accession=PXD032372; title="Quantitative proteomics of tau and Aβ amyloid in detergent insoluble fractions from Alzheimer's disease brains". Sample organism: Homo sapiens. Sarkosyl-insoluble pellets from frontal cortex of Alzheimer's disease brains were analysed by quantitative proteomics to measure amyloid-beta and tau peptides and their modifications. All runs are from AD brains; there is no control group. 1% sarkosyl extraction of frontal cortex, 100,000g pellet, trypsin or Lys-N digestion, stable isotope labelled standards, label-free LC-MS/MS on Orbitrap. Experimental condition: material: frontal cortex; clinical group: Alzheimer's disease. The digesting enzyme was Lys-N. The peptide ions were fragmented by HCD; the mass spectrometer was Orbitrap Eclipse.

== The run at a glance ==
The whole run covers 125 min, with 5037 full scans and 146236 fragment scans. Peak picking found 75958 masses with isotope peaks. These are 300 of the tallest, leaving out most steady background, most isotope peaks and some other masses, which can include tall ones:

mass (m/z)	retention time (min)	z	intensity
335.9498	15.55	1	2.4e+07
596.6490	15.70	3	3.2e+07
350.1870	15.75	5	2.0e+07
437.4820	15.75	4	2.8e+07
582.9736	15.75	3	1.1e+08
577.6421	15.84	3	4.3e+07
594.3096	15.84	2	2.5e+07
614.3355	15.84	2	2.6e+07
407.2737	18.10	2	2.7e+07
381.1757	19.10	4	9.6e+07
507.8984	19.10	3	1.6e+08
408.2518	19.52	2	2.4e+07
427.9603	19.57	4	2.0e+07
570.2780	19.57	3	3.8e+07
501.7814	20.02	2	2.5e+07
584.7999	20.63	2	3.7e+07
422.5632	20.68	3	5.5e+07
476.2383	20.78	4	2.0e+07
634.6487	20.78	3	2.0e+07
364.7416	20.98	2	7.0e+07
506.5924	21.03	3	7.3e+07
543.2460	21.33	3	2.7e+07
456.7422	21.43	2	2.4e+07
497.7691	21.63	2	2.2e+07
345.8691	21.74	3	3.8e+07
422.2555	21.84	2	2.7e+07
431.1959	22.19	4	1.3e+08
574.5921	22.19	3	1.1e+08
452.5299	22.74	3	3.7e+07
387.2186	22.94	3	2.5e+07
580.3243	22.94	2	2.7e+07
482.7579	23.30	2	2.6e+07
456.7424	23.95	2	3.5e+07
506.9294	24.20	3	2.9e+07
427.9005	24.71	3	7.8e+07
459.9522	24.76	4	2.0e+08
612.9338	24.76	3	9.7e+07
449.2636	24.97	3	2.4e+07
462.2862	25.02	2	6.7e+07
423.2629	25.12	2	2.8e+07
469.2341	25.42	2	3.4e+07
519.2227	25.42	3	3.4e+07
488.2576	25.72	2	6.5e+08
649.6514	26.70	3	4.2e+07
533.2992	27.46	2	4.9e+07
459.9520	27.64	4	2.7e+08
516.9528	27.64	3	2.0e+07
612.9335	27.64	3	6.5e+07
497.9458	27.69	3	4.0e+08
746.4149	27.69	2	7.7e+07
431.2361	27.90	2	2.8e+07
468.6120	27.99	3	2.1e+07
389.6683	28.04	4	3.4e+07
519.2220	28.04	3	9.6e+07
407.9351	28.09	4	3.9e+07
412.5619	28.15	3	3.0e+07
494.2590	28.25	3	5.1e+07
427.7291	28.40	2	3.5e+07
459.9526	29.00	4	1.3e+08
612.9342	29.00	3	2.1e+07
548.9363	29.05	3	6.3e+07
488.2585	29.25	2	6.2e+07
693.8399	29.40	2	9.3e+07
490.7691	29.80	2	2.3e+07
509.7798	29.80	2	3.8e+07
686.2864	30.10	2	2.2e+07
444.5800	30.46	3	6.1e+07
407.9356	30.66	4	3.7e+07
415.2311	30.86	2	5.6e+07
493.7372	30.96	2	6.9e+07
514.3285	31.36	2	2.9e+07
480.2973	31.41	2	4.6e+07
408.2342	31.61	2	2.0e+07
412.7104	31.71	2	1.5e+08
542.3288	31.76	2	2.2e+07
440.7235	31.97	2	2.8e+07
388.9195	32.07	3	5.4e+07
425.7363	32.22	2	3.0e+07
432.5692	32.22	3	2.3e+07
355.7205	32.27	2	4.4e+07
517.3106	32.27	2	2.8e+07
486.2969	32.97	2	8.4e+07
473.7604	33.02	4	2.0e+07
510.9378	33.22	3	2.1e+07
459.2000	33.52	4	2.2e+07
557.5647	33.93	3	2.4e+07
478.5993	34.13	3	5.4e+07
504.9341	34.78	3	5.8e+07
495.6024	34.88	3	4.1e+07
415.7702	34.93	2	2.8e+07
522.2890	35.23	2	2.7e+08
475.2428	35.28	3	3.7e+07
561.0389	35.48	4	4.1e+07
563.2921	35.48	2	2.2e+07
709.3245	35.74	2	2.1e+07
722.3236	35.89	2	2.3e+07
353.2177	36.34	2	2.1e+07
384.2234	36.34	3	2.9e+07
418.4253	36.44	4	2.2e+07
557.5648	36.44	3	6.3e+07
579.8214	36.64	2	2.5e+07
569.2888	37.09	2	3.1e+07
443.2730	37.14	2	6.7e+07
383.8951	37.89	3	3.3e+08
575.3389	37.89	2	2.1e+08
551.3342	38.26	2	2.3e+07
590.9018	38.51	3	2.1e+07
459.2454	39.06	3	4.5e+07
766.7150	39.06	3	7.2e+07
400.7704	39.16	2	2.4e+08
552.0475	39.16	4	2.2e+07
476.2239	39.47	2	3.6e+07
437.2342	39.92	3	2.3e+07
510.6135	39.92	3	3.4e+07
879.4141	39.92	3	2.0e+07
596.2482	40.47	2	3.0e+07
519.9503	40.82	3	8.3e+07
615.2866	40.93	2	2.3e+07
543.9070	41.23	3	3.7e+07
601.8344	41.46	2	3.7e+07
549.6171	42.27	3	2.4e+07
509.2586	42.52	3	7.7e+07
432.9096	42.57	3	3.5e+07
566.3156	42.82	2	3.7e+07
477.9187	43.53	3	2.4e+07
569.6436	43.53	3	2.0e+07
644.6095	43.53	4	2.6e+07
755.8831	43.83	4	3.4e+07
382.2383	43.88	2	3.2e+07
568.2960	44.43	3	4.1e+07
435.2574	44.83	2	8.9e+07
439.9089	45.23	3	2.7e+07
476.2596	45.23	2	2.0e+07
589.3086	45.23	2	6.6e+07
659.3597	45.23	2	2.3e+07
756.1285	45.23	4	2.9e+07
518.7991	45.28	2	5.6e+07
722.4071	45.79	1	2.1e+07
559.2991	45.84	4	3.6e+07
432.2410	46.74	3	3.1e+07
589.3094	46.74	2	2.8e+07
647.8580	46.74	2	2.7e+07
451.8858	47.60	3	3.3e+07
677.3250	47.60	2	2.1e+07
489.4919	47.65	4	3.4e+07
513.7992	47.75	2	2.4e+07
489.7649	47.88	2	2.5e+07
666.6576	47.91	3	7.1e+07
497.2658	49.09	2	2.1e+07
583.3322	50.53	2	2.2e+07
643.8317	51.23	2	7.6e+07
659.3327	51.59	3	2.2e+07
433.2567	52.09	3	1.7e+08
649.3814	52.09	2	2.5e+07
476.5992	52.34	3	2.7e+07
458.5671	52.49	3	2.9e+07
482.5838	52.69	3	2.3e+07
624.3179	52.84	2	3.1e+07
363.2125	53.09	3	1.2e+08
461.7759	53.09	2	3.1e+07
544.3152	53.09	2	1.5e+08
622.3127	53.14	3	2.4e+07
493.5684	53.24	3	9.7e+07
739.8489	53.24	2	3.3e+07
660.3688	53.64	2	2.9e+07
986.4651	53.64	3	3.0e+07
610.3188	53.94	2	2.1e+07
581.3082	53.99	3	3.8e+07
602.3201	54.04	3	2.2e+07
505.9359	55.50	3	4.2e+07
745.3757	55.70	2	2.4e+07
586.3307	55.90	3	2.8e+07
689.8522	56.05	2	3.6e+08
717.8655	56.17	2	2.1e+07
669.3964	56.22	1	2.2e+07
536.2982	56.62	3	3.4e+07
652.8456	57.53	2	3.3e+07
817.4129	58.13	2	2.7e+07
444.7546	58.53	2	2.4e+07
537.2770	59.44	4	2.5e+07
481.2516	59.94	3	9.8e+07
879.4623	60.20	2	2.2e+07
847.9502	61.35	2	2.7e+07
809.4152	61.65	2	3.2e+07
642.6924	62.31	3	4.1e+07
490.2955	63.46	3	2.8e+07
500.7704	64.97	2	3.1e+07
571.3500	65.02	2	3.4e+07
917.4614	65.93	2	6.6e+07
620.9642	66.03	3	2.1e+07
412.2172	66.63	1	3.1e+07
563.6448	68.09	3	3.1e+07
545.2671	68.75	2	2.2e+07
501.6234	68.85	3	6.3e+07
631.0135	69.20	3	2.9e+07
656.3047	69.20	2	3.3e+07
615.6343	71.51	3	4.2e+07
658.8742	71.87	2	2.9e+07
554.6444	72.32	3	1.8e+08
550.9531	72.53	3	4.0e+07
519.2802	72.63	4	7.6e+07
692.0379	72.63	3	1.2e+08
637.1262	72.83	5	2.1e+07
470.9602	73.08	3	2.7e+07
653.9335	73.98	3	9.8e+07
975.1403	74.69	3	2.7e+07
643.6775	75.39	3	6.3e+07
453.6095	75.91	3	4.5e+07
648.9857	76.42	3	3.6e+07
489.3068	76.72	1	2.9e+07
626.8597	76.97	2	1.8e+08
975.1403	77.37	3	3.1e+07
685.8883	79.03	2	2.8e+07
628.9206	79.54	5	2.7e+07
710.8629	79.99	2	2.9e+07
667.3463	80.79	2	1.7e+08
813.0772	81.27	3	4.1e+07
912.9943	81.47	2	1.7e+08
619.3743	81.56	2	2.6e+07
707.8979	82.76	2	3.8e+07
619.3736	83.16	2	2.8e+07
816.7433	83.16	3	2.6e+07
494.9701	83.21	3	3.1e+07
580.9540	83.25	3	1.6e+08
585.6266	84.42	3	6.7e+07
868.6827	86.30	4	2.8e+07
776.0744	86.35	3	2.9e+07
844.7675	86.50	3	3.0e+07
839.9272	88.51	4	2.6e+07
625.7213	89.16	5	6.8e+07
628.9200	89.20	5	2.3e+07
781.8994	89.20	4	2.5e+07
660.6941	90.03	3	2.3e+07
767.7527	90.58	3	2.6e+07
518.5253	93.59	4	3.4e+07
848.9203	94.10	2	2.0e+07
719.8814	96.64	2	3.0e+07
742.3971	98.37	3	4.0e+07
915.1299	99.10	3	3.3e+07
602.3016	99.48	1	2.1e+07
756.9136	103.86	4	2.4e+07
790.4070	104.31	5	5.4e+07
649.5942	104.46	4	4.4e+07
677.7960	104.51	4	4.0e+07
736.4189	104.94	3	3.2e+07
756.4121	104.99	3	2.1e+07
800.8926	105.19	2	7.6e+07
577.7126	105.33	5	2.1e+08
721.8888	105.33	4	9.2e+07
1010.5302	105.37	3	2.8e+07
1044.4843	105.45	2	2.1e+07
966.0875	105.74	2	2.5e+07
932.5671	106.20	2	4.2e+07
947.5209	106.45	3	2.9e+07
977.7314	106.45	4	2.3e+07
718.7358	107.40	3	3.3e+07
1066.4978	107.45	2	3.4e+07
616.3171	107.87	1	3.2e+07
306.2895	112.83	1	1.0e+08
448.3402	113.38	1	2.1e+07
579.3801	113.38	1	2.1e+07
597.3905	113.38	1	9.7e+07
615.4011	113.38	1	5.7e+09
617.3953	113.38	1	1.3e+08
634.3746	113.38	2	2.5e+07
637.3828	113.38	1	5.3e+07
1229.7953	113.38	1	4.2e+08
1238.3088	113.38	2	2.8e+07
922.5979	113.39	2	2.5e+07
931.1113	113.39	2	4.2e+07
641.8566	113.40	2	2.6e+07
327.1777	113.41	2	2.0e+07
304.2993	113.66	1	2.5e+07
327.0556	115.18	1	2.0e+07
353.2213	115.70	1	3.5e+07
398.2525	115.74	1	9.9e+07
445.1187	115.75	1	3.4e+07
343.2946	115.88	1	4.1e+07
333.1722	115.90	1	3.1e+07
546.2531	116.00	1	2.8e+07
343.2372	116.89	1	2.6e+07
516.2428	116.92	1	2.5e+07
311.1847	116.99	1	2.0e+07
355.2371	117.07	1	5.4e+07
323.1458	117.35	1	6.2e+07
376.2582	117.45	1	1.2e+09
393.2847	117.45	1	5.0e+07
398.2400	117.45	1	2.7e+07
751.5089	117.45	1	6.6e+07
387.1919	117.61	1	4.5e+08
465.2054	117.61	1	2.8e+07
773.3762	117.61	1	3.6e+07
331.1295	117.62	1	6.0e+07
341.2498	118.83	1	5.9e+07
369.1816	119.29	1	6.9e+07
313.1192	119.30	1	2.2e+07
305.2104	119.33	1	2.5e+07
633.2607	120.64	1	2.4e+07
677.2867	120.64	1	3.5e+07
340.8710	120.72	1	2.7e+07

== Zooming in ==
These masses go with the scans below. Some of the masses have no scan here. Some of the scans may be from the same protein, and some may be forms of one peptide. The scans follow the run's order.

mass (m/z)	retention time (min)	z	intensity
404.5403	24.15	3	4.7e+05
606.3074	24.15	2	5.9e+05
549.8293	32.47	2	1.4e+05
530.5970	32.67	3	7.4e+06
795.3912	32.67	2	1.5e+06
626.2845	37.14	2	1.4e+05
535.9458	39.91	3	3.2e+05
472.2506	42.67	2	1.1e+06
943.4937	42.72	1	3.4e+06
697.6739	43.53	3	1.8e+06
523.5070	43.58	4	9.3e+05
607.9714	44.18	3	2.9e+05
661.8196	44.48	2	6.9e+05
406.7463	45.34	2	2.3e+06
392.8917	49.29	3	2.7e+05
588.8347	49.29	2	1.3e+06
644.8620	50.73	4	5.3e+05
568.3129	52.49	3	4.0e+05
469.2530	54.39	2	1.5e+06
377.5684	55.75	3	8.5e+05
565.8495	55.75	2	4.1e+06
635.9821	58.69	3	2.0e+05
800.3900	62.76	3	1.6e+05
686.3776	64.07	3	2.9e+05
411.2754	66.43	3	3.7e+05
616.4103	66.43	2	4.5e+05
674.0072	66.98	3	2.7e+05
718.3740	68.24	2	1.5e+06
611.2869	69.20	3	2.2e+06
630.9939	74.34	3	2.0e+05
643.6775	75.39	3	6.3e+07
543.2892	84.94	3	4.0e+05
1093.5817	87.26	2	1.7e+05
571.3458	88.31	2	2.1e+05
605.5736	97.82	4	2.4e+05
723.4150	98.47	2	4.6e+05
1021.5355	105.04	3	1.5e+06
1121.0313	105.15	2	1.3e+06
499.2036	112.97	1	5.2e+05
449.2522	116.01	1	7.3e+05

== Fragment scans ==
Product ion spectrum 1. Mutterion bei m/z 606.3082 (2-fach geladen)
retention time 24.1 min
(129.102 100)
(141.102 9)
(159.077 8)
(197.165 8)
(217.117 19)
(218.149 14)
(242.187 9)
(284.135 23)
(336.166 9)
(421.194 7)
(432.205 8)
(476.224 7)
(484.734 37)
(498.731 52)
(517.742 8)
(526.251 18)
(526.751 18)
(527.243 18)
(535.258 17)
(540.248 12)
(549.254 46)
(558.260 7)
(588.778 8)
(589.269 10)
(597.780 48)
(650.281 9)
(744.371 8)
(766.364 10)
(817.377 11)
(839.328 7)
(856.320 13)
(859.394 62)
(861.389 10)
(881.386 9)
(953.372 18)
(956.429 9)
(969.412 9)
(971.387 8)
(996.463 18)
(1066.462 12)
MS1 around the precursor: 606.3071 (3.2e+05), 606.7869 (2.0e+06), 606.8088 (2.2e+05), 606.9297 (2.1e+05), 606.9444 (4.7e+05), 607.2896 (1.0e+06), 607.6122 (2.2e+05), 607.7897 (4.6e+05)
Annotated peaks:
218.15,y2 +KA
766.36,b6
881.39,b7 +D
Leading candidate: KM[+15.9949]QAYQDIKA
Match probability: 0.90
Apparently also in the isolation window: KLNEC[+57.0215]VDHTP (2+), giving y2 217.12, b2 242.19, b6 744.37, b7 859.39, y8 971.39, b8 996.46

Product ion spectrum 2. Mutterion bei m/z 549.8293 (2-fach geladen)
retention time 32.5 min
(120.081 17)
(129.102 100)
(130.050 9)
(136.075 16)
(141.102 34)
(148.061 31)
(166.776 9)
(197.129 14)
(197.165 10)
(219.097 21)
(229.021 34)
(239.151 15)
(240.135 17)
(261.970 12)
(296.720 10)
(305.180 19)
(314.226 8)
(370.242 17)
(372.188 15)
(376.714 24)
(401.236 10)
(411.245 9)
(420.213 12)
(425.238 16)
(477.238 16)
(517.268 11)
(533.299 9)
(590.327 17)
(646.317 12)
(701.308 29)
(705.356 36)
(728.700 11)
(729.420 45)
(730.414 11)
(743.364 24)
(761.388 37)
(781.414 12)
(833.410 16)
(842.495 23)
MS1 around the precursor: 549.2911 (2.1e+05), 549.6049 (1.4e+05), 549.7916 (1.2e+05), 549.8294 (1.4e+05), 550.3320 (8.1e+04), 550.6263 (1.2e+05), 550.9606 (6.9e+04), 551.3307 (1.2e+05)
Annotated peaks:
305.18,y2 +K[+57.0215]T
420.21,y3 +D
533.30,y4 +L
729.42,y6 +PV
842.50,y7 +L
370.24,b3 +KQL
239.15,b2-H2O
240.14,b2-NH3
425.24,int PVLD
Leading candidate: KQLPVLDK[+57.0215]T
Match probability: 0.70

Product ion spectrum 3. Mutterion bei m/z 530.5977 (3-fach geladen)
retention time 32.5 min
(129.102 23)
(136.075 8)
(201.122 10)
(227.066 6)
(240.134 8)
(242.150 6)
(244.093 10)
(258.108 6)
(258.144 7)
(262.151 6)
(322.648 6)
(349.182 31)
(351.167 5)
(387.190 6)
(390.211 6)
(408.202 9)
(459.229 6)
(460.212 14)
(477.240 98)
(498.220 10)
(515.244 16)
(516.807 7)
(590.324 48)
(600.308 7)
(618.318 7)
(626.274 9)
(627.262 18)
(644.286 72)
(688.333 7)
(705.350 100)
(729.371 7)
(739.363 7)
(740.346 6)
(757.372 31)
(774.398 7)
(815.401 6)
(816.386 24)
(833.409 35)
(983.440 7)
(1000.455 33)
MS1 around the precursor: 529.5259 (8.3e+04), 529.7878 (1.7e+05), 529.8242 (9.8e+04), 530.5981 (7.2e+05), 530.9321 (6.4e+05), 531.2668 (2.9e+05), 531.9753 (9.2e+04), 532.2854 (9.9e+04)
Annotated peaks:
262.15,y2 +RS
349.18,y3 +S
477.24,y4 +Q
590.32,y5 +I
705.35,y6 +D
833.41,y7 +Q
258.14,b2 +KE
387.19,b3 +E
515.24,b4 +Q
644.29,b5 +E
322.65,b5^2
757.37,b6 +L
1000.46,b8 +QD
459.23,y4-H2O
460.21,y4-NH3
815.40,y7-H2O
816.39,y7-NH3
408.20,y7-H2O^2
240.13,b2-H2O
498.22,b4-NH3
626.27,b5-H2O
627.26,b5-NH3
739.36,b6-H2O
740.35,b6-NH3
729.37,a6
242.15,int LQ
244.09,int QD
258.11,int EQ
Leading candidate: KEEQELQDIQSRS
Match probability: 0.99

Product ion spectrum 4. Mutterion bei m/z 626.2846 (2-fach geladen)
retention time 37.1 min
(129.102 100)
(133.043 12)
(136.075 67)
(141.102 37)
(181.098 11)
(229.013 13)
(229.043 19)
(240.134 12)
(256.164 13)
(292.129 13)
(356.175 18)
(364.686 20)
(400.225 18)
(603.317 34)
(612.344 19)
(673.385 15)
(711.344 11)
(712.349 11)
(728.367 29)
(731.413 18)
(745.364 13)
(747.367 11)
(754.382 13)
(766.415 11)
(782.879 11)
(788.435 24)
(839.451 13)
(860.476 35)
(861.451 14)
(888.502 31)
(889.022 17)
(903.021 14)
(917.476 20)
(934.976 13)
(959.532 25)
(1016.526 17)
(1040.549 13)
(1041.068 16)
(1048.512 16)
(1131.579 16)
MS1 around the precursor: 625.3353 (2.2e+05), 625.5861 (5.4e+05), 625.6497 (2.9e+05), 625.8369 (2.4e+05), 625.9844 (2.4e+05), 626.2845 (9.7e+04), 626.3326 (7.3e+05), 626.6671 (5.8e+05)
Annotated peaks: no assignments
Leading candidate: none found

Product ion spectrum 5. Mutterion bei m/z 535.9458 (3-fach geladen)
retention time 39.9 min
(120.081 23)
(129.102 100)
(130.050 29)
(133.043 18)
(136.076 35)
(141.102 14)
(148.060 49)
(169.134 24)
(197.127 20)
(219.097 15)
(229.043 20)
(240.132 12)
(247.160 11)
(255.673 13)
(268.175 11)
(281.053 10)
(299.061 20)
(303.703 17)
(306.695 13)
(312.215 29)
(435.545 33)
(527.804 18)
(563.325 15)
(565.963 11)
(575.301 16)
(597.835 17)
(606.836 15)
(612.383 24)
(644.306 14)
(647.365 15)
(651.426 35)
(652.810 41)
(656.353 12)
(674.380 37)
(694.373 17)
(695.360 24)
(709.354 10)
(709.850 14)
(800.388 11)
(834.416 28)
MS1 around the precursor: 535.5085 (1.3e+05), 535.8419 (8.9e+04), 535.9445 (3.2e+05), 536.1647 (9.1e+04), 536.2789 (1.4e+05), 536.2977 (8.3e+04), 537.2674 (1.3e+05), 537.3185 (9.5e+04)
Annotated peaks:
674.38,y6
834.42,y7 +C[+57.0215]
612.38,b5
306.70,b5^2
652.81,b10^2
709.35,b11^2 +L
268.18,b2-NH3
644.31,b10-NH3^2
133.04,immonium C(cam)
709.85,b11^2 M+1
Leading candidate: KRLVDC[+57.0215]C[+57.0215]SERLLG
Match probability: 0.90

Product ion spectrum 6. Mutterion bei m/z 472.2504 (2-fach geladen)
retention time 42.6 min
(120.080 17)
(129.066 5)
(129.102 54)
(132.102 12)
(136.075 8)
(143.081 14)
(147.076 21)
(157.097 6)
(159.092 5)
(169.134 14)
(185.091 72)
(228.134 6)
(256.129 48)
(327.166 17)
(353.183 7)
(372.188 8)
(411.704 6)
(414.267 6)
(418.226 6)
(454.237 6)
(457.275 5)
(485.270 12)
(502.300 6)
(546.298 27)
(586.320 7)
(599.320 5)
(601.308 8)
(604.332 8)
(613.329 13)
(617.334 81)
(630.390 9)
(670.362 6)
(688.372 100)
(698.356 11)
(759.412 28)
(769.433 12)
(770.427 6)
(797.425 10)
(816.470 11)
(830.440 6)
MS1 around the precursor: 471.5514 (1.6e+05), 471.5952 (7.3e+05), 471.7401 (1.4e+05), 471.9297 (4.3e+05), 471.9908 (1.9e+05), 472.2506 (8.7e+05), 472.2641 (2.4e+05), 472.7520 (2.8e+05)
Annotated peaks:
147.08,y2 +GA
546.30,y6
617.33,y7 +A
688.37,y8 +A
759.41,y9 +A
830.44,y10 +A
185.09,b2 +[+42.0106]-AA
256.13,b3 +A
327.17,b4 +A
698.36,b8
797.43,b9 +V
129.07,y2-H2O
599.32,y7-H2O
670.36,y8-H2O
157.10,a2
228.13,a3
769.43,a9
143.08,int AA
Leading candidate: [+42.0106]-AAAAASRGVGA
Match probability: 0.99
Apparently also in the isolation window: KGGEIQPVSVKVGD (3+), giving b4 372.19, y4 418.23, b5 485.27, y6 604.33, b6 613.33

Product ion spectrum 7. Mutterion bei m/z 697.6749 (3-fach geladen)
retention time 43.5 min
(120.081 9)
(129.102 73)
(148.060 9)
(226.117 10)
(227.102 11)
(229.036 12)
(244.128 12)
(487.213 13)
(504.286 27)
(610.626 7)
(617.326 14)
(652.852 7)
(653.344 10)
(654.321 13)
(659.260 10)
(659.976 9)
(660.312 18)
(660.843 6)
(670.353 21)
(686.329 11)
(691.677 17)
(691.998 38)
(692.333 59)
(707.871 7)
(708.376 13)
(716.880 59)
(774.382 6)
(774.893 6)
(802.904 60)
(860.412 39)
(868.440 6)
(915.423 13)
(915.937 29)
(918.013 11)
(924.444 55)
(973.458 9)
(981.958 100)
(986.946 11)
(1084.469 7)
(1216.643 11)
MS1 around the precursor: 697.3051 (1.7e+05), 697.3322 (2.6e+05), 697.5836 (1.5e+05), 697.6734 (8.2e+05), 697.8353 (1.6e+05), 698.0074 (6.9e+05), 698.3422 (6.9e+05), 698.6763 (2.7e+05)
Annotated peaks:
504.29,y8^2
617.33,y10^2 +PE
652.85,y11^2 +A
716.88,y12^2 +Q
774.38,y13^2 +D
802.90,y14^2 +G
860.41,y15^2 +D
924.44,y16^2 +Q
981.96,y17^2 +D
244.13,b2 +KD
487.21,b4 +QD
659.26,b6 +GD
1216.64,y10-NH3
707.87,y12-H2O^2
915.94,y16-NH3^2
973.46,y17-NH3^2
226.12,b2-H2O
227.10,b2-NH3
691.68,p-H2O^3
692.00,p-NH3^3
692.33,p-NH3^3 M+1
Leading candidate: KDQDGDQAPEYRGRTELL
Match probability: 0.99

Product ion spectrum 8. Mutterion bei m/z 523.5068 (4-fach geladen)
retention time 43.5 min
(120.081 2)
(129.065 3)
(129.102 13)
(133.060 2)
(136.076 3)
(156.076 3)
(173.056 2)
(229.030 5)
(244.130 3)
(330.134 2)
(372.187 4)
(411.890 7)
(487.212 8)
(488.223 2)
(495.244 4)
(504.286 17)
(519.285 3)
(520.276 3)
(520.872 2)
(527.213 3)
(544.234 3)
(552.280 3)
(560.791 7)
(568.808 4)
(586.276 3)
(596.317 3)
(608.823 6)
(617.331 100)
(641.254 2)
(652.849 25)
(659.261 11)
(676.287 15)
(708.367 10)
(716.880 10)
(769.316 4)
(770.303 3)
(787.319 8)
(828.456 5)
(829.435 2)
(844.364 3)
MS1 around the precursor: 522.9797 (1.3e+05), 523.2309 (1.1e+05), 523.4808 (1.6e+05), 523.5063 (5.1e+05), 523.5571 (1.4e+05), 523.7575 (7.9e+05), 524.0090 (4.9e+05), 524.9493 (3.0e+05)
Same neutral mass as scan 7, in a different charge state and at about the same time. Shared peaks include that scan's b2, b4, b6, y8^2, y10^2, y11^2 and y12^2.
Annotated peaks:
504.29,y8^2
568.81,y9^2 +E
617.33,y10^2 +P
411.89,y10^3
652.85,y11^2 +A
716.88,y12^2 +Q
244.13,b2 +KD
372.19,b3 +Q
487.21,b4 +D
544.23,b5 +G
659.26,b6 +D
330.13,b6^2
787.32,b7 +Q
608.82,y10-NH3^2
708.37,y12-NH3^2
527.21,b5-NH3
641.25,b6-H2O
769.32,b7-H2O
173.06,int DG
136.08,immonium Y
Leading candidate: KDQDGDQAPEYRGRTELL
Match probability: 0.99

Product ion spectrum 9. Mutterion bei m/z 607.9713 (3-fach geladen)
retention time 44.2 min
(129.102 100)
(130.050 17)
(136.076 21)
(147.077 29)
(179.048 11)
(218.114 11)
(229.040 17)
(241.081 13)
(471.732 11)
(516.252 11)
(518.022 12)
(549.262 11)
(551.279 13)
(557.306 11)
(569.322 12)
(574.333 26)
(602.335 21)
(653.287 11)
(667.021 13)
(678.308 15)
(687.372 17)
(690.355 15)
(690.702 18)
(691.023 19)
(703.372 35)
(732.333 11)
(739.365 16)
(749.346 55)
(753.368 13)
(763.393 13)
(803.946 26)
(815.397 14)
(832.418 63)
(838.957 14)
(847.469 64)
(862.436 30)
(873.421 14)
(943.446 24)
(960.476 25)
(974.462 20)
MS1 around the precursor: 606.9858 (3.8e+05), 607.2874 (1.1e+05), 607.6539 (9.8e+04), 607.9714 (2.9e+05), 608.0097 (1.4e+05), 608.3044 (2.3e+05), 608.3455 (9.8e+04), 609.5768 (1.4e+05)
Annotated peaks:
147.08,y1 +Q
218.11,y2 +A
574.33,y5 +TRV
703.37,y6 +E
832.42,y7 +E
960.48,y8 +Q
549.26,b4
678.31,b5 +E
749.35,b6 +A
862.44,b7 +L
753.37,b12^2
130.05,y1-NH3
557.31,y5-NH3
815.40,y7-NH3
943.45,y8-NH3
471.73,y8-H2O^2
732.33,b6-NH3
136.08,immonium Y
Leading candidate: KEQYEALQEETRVAQ
Match probability: 0.99

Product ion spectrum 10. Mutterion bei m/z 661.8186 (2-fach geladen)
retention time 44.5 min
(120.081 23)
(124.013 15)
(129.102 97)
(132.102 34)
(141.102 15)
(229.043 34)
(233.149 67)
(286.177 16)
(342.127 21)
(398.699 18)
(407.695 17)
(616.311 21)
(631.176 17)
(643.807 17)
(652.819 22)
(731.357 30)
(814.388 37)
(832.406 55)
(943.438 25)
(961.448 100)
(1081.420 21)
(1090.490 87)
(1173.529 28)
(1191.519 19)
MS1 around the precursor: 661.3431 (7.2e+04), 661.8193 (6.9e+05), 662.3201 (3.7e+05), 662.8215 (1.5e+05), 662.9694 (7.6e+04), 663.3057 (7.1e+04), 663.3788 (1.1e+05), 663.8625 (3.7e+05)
Annotated peaks:
132.10,y1 +L
233.15,y2 +T
731.36,b7
832.41,b8 +T
961.45,b9 +E
1090.49,b10 +E
814.39,b8-H2O
943.44,b9-H2O
1173.53,b11-H2O
652.82,p-H2O^2
Leading candidate: KGLSEDTTEETL
Match probability: 0.90

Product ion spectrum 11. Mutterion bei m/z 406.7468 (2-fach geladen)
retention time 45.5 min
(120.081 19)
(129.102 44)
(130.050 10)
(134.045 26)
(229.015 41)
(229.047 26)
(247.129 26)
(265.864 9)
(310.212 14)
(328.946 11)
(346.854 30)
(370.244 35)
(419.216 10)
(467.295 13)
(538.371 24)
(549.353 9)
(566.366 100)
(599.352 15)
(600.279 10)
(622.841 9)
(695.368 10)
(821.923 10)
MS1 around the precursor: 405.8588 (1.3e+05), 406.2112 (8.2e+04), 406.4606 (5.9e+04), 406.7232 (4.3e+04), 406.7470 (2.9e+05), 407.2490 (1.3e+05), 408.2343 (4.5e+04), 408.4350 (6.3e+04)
Annotated peaks:
134.05,y1 +D
247.13,y2 +L
370.24,b3 +KQL
467.30,b4 +P
566.37,b5 +V
538.37,a5
310.21,int LPV
Leading candidate: KQLPVLD
Match probability: 0.85
Alternatives: KPGAIVID (confidence 0.10)
The fragments do not clearly separate these candidates.

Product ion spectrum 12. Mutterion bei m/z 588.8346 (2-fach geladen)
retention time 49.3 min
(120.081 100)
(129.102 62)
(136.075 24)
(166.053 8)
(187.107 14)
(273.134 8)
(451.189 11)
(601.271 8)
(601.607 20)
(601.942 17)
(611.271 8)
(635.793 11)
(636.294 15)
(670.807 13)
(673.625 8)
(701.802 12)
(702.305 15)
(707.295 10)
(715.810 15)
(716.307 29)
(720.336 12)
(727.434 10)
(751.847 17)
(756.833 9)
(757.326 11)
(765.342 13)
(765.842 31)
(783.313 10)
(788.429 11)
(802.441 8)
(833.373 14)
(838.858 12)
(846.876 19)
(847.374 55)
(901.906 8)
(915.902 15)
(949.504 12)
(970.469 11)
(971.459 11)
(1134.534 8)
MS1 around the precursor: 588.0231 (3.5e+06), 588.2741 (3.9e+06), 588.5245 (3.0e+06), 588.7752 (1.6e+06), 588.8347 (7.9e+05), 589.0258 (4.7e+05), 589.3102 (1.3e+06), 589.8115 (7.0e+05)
Annotated peaks:
802.44,y7
949.50,y8 +F
788.43,b7
120.08,immonium F
Leading candidate: KVFGNEIKLE
Match probability: 0.90

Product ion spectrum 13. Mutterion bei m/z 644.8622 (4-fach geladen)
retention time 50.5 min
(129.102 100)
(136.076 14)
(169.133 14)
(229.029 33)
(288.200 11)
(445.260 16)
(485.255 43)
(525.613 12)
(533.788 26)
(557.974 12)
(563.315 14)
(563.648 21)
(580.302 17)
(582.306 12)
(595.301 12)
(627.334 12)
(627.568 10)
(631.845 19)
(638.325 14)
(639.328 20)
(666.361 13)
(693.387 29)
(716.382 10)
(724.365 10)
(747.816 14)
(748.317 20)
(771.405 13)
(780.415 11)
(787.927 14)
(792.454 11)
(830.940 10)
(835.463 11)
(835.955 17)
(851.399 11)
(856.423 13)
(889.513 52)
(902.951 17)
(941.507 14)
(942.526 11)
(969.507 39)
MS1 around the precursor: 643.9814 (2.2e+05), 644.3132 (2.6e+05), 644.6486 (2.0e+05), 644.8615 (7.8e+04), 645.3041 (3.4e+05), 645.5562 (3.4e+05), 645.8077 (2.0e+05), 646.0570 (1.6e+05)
Annotated peaks:
580.30,y4
693.39,y5 +I
792.45,y6 +V
889.51,y7 +P
445.26,y7^2
563.32,b9^2
631.85,b10^2 +H
787.93,b13^2 +PSK
525.61,b13^3
942.53,b16^2 +IPV
835.46,b14-H2O^2
835.96,b14-NH3^2
136.08,immonium Y
Leading candidate: KEVQQIRDQHPSKIPVIIERY
Match probability: 0.90

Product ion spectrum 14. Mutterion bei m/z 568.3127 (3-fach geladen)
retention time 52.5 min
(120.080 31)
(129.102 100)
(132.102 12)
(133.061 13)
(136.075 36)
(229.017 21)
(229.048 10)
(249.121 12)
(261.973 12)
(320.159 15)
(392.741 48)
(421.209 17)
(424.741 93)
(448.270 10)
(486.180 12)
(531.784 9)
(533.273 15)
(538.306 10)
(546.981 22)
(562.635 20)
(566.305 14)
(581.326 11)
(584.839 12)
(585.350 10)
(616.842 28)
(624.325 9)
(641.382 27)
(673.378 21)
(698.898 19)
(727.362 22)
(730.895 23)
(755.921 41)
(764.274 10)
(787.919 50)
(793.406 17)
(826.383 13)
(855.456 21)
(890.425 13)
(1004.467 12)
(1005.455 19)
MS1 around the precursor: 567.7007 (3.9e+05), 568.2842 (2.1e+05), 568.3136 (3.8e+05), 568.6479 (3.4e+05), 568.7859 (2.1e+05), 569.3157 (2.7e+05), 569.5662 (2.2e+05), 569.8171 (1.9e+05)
Annotated peaks:
424.74,y7^2
531.78,y9^2 +VD
581.33,y10^2 +V
616.84,y11^2 +A
673.38,y12^2 +L
730.90,y13^2 +D
787.92,y14^2 +N
855.46,b8
392.74,y7-CH4SO^2
584.84,y11-CH4SO^2
641.38,y12-CH4SO^2
698.90,y13-CH4SO^2
755.92,y14-CH4SO^2
624.33,b6-NH3
546.98,p-CH4SO^3
562.64,p-NH3^3
Leading candidate: KNDLAVVDVRIGM[+15.9949]TR
Match probability: 0.99

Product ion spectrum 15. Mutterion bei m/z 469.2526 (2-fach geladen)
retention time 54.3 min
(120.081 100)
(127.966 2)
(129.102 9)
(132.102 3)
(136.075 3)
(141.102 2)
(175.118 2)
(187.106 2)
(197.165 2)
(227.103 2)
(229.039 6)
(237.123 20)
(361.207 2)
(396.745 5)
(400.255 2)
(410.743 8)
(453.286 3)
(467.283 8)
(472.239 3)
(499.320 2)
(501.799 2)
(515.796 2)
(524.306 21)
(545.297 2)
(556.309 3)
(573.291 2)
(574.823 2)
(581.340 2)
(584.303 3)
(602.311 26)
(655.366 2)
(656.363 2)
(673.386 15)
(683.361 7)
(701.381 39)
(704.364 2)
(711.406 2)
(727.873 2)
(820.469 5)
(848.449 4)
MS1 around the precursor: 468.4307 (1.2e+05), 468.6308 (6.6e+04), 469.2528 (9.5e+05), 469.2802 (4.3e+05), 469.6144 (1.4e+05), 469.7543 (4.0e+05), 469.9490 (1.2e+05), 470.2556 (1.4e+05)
Annotated peaks:
237.12,y2 +FA
400.26,b4
602.31,b6 +SD
701.38,b7 +V
848.45,b8 +F
584.30,b6-H2O
673.39,a7
120.08,immonium F
Leading candidate: KTGISDVFA
Match probability: 0.99

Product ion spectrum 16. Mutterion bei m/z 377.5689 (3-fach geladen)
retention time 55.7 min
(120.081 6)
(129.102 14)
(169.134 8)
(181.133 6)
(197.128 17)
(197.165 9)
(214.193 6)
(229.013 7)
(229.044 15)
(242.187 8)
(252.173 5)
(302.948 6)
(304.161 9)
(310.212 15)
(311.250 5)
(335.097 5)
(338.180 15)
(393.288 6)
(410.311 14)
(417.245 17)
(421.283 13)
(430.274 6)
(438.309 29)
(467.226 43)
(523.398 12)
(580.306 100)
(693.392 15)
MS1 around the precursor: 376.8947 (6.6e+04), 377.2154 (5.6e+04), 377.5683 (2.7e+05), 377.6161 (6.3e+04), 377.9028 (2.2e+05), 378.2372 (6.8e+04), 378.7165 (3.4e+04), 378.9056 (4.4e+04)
Annotated peaks:
338.18,y2 +RY
467.23,y3 +E
580.31,y4 +I
693.39,y5 +I
242.19,b2 +KI
438.31,b4 +PV
421.28,b4-NH3
214.19,a2
311.25,a3
410.31,a4
169.13,int PV-CO
197.13,int PV
310.21,int IPV
Leading candidate: KIPVIIERY
Match probability: 0.99

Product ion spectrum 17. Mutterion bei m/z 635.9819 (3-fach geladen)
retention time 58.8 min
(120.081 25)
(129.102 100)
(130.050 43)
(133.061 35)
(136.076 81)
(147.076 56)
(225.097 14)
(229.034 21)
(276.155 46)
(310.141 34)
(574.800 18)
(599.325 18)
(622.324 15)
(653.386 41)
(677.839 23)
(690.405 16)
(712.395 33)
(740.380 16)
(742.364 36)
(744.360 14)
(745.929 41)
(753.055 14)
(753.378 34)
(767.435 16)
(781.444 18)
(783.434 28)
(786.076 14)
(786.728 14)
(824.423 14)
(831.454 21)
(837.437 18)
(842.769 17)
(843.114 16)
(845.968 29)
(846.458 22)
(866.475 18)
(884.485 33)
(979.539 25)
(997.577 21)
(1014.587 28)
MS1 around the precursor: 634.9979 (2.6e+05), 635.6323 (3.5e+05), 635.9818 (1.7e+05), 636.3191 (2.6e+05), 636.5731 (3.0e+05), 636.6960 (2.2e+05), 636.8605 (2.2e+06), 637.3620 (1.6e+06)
Annotated peaks:
147.08,y1 +Q
310.14,y2 +Y
846.46,b7
677.84,b11^2
742.36,b12^2 +E
130.05,y1-NH3
120.08,immonium F
136.08,immonium Y
Leading candidate: KIEFLQSHENQEIYQ
Match probability: 0.90

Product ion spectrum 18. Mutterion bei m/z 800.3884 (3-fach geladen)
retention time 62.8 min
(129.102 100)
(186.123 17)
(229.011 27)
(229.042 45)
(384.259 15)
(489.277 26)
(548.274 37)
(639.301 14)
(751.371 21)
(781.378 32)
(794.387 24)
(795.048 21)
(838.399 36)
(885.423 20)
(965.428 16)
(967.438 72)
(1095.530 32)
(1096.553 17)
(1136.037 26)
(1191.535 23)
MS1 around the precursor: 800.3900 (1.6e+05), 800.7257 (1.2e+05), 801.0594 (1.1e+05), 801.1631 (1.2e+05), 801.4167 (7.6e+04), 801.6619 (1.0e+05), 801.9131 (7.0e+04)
Annotated peaks:
489.28,y5
751.37,y7 +FD
838.40,y8 +S
967.44,y9 +E
1095.53,y10 +K
548.27,y10^2
885.42,y16^2
1136.04,y21^2
186.12,b2 +KG
1191.54,b11
781.38,b14^2 +LKE
794.39,p-H2O^3
Leading candidate: KGLSEDTTEETLKESFDGSVRA
Match probability: 0.90

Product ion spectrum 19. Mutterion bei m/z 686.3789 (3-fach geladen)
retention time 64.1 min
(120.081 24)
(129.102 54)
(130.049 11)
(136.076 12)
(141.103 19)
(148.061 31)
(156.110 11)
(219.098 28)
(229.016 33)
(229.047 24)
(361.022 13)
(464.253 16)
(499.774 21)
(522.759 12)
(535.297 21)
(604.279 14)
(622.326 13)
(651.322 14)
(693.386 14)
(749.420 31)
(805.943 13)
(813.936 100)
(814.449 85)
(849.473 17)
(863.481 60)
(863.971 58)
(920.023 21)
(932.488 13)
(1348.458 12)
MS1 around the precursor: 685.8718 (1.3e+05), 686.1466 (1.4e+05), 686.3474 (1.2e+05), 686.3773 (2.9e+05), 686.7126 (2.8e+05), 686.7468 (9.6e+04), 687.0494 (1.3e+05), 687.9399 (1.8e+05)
Annotated peaks:
148.06,y1 +E
219.10,y2 +A
129.10,b2^2 +KK
749.42,b14^2
813.94,b15^2 +E
863.48,b16^2 +V
920.02,b17^2 +L
130.05,y1-H2O
Leading candidate: KKLELSDNRVSGGLEVLAE
Match probability: 0.90

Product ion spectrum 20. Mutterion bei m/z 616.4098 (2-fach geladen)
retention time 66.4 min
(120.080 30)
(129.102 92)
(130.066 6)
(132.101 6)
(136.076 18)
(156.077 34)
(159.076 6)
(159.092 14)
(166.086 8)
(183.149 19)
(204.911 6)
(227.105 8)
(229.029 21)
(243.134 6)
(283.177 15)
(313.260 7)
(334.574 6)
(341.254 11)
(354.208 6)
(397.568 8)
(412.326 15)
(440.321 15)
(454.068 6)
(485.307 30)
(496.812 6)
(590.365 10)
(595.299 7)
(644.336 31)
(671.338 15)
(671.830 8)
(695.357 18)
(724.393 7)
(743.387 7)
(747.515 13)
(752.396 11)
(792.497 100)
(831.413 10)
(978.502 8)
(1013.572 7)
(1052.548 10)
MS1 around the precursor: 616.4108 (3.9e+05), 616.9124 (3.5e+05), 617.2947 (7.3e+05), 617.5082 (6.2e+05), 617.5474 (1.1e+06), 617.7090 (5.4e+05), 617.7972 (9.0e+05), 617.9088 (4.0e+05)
Annotated peaks:
132.10,y1 +L
485.31,y5
792.50,y8 +PPL
341.25,b3 +KIV
440.32,b4 +V
747.52,b7 +PPL
313.26,a3
412.33,a4
283.18,int PGK
590.37,int PPLPGK
Leading candidate: KIVVPPLPGKAL
Match probability: 0.90

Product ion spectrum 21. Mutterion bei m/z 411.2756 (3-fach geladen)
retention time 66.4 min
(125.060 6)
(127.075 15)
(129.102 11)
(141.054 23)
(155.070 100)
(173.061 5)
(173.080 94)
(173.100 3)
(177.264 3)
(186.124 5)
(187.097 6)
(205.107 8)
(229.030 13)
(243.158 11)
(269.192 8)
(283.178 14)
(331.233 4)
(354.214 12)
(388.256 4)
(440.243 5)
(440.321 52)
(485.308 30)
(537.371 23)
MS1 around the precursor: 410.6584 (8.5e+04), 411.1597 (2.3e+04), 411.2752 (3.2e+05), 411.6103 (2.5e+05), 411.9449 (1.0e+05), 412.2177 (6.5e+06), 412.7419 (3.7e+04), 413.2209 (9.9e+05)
Annotated peaks:
331.23,y3 +KAL
388.26,y4 +G
485.31,y5 +P
243.16,y5^2
440.32,b4
537.37,b5 +P
269.19,b5^2
283.18,int PGK
354.21,int PGKA
Leading candidate: KIVVPPLPGKAL
Match probability: 0.90

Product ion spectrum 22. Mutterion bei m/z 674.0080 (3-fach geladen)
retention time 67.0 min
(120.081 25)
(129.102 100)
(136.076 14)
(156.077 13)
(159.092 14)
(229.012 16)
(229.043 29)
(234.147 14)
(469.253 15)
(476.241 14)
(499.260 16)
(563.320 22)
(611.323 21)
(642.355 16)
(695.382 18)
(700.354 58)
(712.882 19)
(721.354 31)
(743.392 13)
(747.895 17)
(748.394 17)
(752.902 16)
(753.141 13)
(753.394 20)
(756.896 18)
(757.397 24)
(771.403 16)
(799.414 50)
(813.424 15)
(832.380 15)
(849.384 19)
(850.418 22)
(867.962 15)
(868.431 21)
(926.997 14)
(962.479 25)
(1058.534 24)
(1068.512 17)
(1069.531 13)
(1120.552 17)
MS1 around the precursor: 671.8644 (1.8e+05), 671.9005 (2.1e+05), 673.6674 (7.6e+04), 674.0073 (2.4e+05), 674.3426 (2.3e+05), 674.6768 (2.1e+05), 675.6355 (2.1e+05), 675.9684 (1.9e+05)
Annotated peaks:
234.15,y2 +KS
849.38,y7
962.48,y8 +L
1120.55,y10 +SA
700.35,b6
799.41,b7 +V
1058.53,b10 +TSA
832.38,y7-NH3
Leading candidate: KELEEAVTSALQQETEKS
Match probability: 0.90

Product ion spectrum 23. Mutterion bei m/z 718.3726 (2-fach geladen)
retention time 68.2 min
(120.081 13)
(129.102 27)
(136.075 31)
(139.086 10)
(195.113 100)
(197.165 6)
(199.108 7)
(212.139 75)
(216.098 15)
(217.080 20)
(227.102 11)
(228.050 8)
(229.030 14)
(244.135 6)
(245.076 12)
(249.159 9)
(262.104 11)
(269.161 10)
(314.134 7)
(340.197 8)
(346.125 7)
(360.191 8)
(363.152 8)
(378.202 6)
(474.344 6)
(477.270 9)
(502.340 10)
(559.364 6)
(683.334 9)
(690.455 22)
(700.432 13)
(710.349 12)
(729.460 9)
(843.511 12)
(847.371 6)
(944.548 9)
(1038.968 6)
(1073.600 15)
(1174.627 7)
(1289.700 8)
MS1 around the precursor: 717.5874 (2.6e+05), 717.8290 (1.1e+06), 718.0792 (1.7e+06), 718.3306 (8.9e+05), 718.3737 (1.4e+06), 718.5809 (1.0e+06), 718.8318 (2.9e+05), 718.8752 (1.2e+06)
Annotated peaks:
262.10,y2 +NE
363.15,y3 +T
502.34,b4
559.36,b5 +G
729.46,b7 +GL
843.51,b8 +N
944.55,b9 +T
1073.60,b10 +E
245.08,y2-NH3
346.13,y3-NH3
474.34,a4
120.08,immonium F
Leading candidate: KLFIGGLNTETNE
Match probability: 0.99

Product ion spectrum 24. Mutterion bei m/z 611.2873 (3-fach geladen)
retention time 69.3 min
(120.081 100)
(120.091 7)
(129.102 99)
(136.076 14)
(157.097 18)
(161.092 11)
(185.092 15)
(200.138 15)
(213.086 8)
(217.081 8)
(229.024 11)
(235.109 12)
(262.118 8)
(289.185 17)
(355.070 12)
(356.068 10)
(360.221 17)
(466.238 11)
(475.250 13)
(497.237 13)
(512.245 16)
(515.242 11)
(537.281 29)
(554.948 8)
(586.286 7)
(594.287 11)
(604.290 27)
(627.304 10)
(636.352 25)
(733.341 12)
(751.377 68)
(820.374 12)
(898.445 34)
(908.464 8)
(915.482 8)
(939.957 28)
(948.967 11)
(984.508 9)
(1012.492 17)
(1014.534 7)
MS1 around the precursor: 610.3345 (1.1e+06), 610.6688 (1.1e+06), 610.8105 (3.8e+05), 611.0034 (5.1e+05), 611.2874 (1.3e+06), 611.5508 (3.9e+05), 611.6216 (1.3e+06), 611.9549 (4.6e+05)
Annotated peaks:
161.09,y2 +AA
289.19,y3 +K
360.22,y4 +A
475.25,y5 +D
604.29,y6 +E
733.34,y7 +E
820.37,y8 +S
537.28,b5
636.35,b6 +V
751.38,b7 +D
898.45,b8 +F
1012.49,b9 +N
586.29,y6-H2O
200.14,int AK
217.08,int SE
262.12,int FN
120.08,immonium F
Leading candidate: KGFGFVDFNSEEDAKAA
Match probability: 0.99

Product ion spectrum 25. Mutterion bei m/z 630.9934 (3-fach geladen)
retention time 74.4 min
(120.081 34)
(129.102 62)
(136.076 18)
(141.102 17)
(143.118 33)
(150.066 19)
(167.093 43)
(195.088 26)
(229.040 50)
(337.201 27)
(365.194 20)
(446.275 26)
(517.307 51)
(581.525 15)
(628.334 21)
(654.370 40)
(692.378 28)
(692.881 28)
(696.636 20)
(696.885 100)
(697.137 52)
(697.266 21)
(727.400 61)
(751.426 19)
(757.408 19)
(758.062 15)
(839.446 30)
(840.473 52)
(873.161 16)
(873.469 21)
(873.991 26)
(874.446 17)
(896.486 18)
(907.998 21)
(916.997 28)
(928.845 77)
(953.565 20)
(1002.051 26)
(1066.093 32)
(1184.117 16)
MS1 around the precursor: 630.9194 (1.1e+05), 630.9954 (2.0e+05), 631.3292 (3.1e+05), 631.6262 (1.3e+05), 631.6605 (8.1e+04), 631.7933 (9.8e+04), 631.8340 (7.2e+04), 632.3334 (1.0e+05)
Annotated peaks:
697.27,y5
628.33,b6
727.40,b7 +V
840.47,b8 +L
953.57,b9 +L
129.10,y1-H2O
Leading candidate: KSDPSIVLLLQC[+57.0215]DM[+15.9949]QK
Match probability: 0.90

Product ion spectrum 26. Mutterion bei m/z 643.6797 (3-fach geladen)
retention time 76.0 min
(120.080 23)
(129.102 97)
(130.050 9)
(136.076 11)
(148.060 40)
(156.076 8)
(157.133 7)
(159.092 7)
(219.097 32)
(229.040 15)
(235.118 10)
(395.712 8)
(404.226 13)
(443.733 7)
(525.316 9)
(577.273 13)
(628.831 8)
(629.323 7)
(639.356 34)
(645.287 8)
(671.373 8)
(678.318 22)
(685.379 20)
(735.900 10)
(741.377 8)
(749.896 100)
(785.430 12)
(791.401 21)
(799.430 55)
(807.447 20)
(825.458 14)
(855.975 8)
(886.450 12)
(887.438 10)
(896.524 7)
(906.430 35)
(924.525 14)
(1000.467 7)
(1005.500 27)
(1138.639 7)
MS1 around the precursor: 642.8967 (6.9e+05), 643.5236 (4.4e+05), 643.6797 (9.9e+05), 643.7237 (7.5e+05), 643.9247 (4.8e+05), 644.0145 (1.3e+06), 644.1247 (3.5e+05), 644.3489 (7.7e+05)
Relative to scan 19, the neutral mass is about 128.10 Da lighter. Recurring here: scan 19's y1 and y2. Moved by the same mass, divided by the ion's charge: that scan's b14^2 to 685.38 (b13^2 here), b15^2 to 749.90 (b14^2 here), b16^2 to 799.43 (b15^2 here), b17^2 to 855.98 (b16^2 here).
Annotated peaks:
148.06,y1 +E
219.10,y2 +A
628.83,b12^2
685.38,b13^2 +L
749.90,b14^2 +E
799.43,b15^2 +V
855.98,b16^2 +L
130.05,y1-H2O
741.38,b14-NH3^2
Leading candidate: KLELSDNRVSGGLEVLAE
Match probability: 0.90
Apparently also in the isolation window: RVPTANVSVVDLTC[+57.0215]RLE (3+), giving b5 525.32, y4 577.27, b6 639.36, b8 825.46, y7 906.43, b9 924.53, y8 1005.50

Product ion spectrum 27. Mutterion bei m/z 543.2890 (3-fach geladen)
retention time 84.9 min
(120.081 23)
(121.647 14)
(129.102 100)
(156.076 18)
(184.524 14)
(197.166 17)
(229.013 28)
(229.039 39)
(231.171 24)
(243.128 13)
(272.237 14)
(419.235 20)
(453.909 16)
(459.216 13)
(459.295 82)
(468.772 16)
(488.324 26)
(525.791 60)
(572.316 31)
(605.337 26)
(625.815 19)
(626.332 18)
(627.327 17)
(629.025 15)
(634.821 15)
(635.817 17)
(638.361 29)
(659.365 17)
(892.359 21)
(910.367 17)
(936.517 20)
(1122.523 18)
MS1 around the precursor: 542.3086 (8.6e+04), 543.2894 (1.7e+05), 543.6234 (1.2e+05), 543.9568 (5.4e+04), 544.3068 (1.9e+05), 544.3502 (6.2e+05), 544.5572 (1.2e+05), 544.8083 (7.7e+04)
Annotated peaks:
231.17,y2 +LV
488.32,b4
419.24,b7^2 +PDH
468.77,b8^2 +V
525.79,b9^2 +N
634.82,b11^2 +MS
1122.52,y10-H2O
120.08,immonium F
Leading candidate: KFLVPDHVNMSELV
Match probability: 0.90

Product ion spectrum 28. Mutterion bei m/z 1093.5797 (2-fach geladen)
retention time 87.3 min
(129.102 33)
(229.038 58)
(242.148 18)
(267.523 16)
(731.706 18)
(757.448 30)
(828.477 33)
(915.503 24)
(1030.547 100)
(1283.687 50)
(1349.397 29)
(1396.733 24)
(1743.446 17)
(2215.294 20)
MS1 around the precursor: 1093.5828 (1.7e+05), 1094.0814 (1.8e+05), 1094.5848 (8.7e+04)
Annotated peaks:
757.45,b7
828.48,b8 +A
915.50,b9 +S
1030.55,b10 +D
1283.69,b13 +PGV
242.15,int LQ
Leading candidate: KLLSDTVASDPGVLQEQLATT
Match probability: 0.90

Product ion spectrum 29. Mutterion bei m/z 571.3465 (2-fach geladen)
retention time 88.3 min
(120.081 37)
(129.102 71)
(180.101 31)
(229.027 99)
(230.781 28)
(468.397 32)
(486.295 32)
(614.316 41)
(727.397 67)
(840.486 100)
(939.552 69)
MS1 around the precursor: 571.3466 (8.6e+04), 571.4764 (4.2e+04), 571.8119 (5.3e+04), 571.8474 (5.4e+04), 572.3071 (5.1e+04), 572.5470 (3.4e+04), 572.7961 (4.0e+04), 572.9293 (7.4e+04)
Annotated peaks:
614.32,b5
727.40,b6 +I
840.49,b7 +L
939.55,b8 +V
Leading candidate: KQLEDILVLA
Match probability: 0.90

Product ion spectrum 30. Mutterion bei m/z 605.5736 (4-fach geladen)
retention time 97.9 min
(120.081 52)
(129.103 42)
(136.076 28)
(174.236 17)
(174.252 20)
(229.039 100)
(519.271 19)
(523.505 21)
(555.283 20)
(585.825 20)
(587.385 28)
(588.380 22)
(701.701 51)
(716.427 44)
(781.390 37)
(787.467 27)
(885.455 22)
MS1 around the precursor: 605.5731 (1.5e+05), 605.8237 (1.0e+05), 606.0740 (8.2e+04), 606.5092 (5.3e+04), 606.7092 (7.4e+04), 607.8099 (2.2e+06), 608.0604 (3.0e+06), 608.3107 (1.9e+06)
Annotated peaks:
587.39,y5
716.43,y6 +E
787.47,y7 +A
585.83,b10^2
781.39,b13^2 +FED
555.28,b5-NH3
120.08,immonium F
Leading candidate: KVTQDELKEVFEDAAEIRLVS
Match probability: 0.90

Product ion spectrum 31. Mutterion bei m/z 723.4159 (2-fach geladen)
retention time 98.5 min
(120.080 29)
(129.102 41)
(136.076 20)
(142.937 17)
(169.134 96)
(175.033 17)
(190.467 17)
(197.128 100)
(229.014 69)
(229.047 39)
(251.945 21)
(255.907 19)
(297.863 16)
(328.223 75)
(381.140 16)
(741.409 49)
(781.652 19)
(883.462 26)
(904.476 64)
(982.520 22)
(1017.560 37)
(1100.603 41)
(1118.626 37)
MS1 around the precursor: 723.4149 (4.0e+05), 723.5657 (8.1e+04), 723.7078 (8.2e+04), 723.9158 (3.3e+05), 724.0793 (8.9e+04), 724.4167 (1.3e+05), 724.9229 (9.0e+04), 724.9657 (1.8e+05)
Annotated peaks:
328.22,y3 +PVL
741.41,b7
904.48,b8 +Y
1017.56,b9 +L
1118.63,b10 +T
1100.60,b10-H2O
136.08,immonium Y
Leading candidate: KALEVAEYLTPVL
Match probability: 0.90

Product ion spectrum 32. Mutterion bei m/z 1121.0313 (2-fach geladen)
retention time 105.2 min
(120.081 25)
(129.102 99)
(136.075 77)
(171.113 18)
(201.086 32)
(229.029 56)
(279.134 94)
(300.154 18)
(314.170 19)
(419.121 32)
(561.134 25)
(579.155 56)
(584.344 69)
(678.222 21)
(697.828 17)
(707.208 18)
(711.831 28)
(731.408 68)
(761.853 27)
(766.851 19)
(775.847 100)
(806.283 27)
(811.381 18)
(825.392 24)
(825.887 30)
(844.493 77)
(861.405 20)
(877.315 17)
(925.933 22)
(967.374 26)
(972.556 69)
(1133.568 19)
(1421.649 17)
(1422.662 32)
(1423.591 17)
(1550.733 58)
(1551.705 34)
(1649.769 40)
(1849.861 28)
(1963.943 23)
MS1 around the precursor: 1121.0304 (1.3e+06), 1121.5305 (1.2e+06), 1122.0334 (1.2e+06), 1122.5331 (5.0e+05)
Annotated peaks:
279.13,y2 +YP
584.34,b6
731.41,b7 +F
844.49,b8 +L
972.56,b9 +Q
1421.65,b12 +C[+57.0215]C[+57.0215]E
775.85,b13^2 +E
1649.77,b14 +V
825.39,b14^2
1849.86,b16 +AE
766.85,b13-H2O^2
171.11,int LG
201.09,int AE
300.15,int EVA
314.17,int AEL
419.12,int C[+57.0215]EE
579.16,int C[+57.0215]C[+57.0215]EE
120.08,immonium F
136.08,immonium Y
825.89,b14^2 M+1
Leading candidate: KLGDGLFLQC[+57.0215]C[+57.0215]EEVAELYP
Match probability: 0.99

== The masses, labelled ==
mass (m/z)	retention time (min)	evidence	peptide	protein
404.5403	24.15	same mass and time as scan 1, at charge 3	KM[+15.9949]QAYQDIKA	GPM6B
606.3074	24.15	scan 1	KM[+15.9949]QAYQDIKA	GPM6B
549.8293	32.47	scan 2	KQLPVLDK[+57.0215]T (uncertain)	MAP1LC3A (or a close relative), if the peptide is right
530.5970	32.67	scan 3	KEEQELQDIQSRS	GPM6B
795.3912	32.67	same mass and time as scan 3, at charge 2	KEEQELQDIQSRS	GPM6B
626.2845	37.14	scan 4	unlabelled	-
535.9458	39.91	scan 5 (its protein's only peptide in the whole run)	KRLVDC[+57.0215]C[+57.0215]SERLLG	MADD (rests on one peptide)
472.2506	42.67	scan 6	[+42.0106]-AAAAASRGVGA	NDUFA2
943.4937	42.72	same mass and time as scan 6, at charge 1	[+42.0106]-AAAAASRGVGA	NDUFA2
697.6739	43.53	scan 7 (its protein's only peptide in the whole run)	KDQDGDQAPEYRGRTELL	MOG (rests on one peptide)
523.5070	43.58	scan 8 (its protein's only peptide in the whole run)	KDQDGDQAPEYRGRTELL	MOG (rests on one peptide)
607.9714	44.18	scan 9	KEQYEALQEETRVAQ	MACF1
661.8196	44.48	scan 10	KGLSEDTTEETL	NCL
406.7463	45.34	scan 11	KQLPVLD	MAP1LC3A (or a close relative)
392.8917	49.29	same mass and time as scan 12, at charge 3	KVFGNEIKLE	NCL
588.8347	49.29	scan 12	KVFGNEIKLE	NCL
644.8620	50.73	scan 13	KEVQQIRDQHPSKIPVIIERY	MAP1LC3A
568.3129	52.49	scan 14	KNDLAVVDVRIGM[+15.9949]TR	NCL
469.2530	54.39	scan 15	KTGISDVFA	NCL
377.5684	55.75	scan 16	KIPVIIERY	MAP1LC3A (or a close relative)
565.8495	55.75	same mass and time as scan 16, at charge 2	KIPVIIERY	MAP1LC3A (or a close relative)
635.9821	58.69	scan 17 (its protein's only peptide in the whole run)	KIEFLQSHENQEIYQ	KPNA1 (or a close relative) (rests on one peptide)
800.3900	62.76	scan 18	KGLSEDTTEETLKESFDGSVRA	NCL
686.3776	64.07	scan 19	KKLELSDNRVSGGLEVLAE	ANP32A
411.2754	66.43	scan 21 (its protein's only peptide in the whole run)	KIVVPPLPGKAL	SNX12 (rests on one peptide)
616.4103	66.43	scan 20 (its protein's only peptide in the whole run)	KIVVPPLPGKAL	SNX12 (rests on one peptide)
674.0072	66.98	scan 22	KELEEAVTSALQQETEKS	MACF1
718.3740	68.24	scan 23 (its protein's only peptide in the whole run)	KLFIGGLNTETNE	RBMX (or a close relative) (rests on one peptide)
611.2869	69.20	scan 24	KGFGFVDFNSEEDAKAA	NCL
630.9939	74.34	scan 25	KSDPSIVLLLQC[+57.0215]DM[+15.9949]QK	HPCAL4
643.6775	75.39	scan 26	KLELSDNRVSGGLEVLAE	ANP32A
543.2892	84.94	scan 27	KFLVPDHVNMSELV	MAP1LC3A
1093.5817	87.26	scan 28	KLLSDTVASDPGVLQEQLATT	MACF1
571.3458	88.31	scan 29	KQLEDILVLA	MACF1
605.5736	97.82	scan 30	KVTQDELKEVFEDAAEIRLVS	NCL
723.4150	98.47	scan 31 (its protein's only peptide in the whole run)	KALEVAEYLTPVL	ATG3 (rests on one peptide)
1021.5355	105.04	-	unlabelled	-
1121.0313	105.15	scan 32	KLGDGLFLQC[+57.0215]C[+57.0215]EEVAELYP	IDH3B
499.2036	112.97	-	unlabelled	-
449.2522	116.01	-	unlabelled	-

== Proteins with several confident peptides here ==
- Scans 1 and 3: 2 peptides of Isoform 4 of Neuronal membrane glycoprotein M6-b (GPM6B, Q13491-4). These scans cover residues 298-320 of its 328 residues.
- Scans 9, 22, 28 and 29: 4 peptides of Microtubule-actin cross-linking factor 1, isoforms 1/2/3/4/5 (MACF1, Q9UPN3). These scans cover residues 3707-3739, 4024-4044 and 5446-5455 of its 7388 residues.
- Scans 10, 12, 14, 15, 18, 24 and 30: 7 peptides of Nucleolin (NCL, P19338). These scans cover residues 324-347, 370-379, 403-423, 577-598 and 610-626 of its 710 residues.
- Scans 11, 13, 16 and 27: 4 peptides of Microtubule-associated protein 1 light chain 3 alpha (MAP1LC3A, Q9H492). These scans cover residues 18-38, 42-48 and 51-64 of its 121 residues. 2 of the peptides could also come from a close relative. Scan 2 may belong here too.
- Scans 19 and 26: 2 peptides of Acidic leucine-rich nuclear phosphoprotein 32 family member A (ANP32A, P39687). These scans cover residues 67-85 of its 249 residues.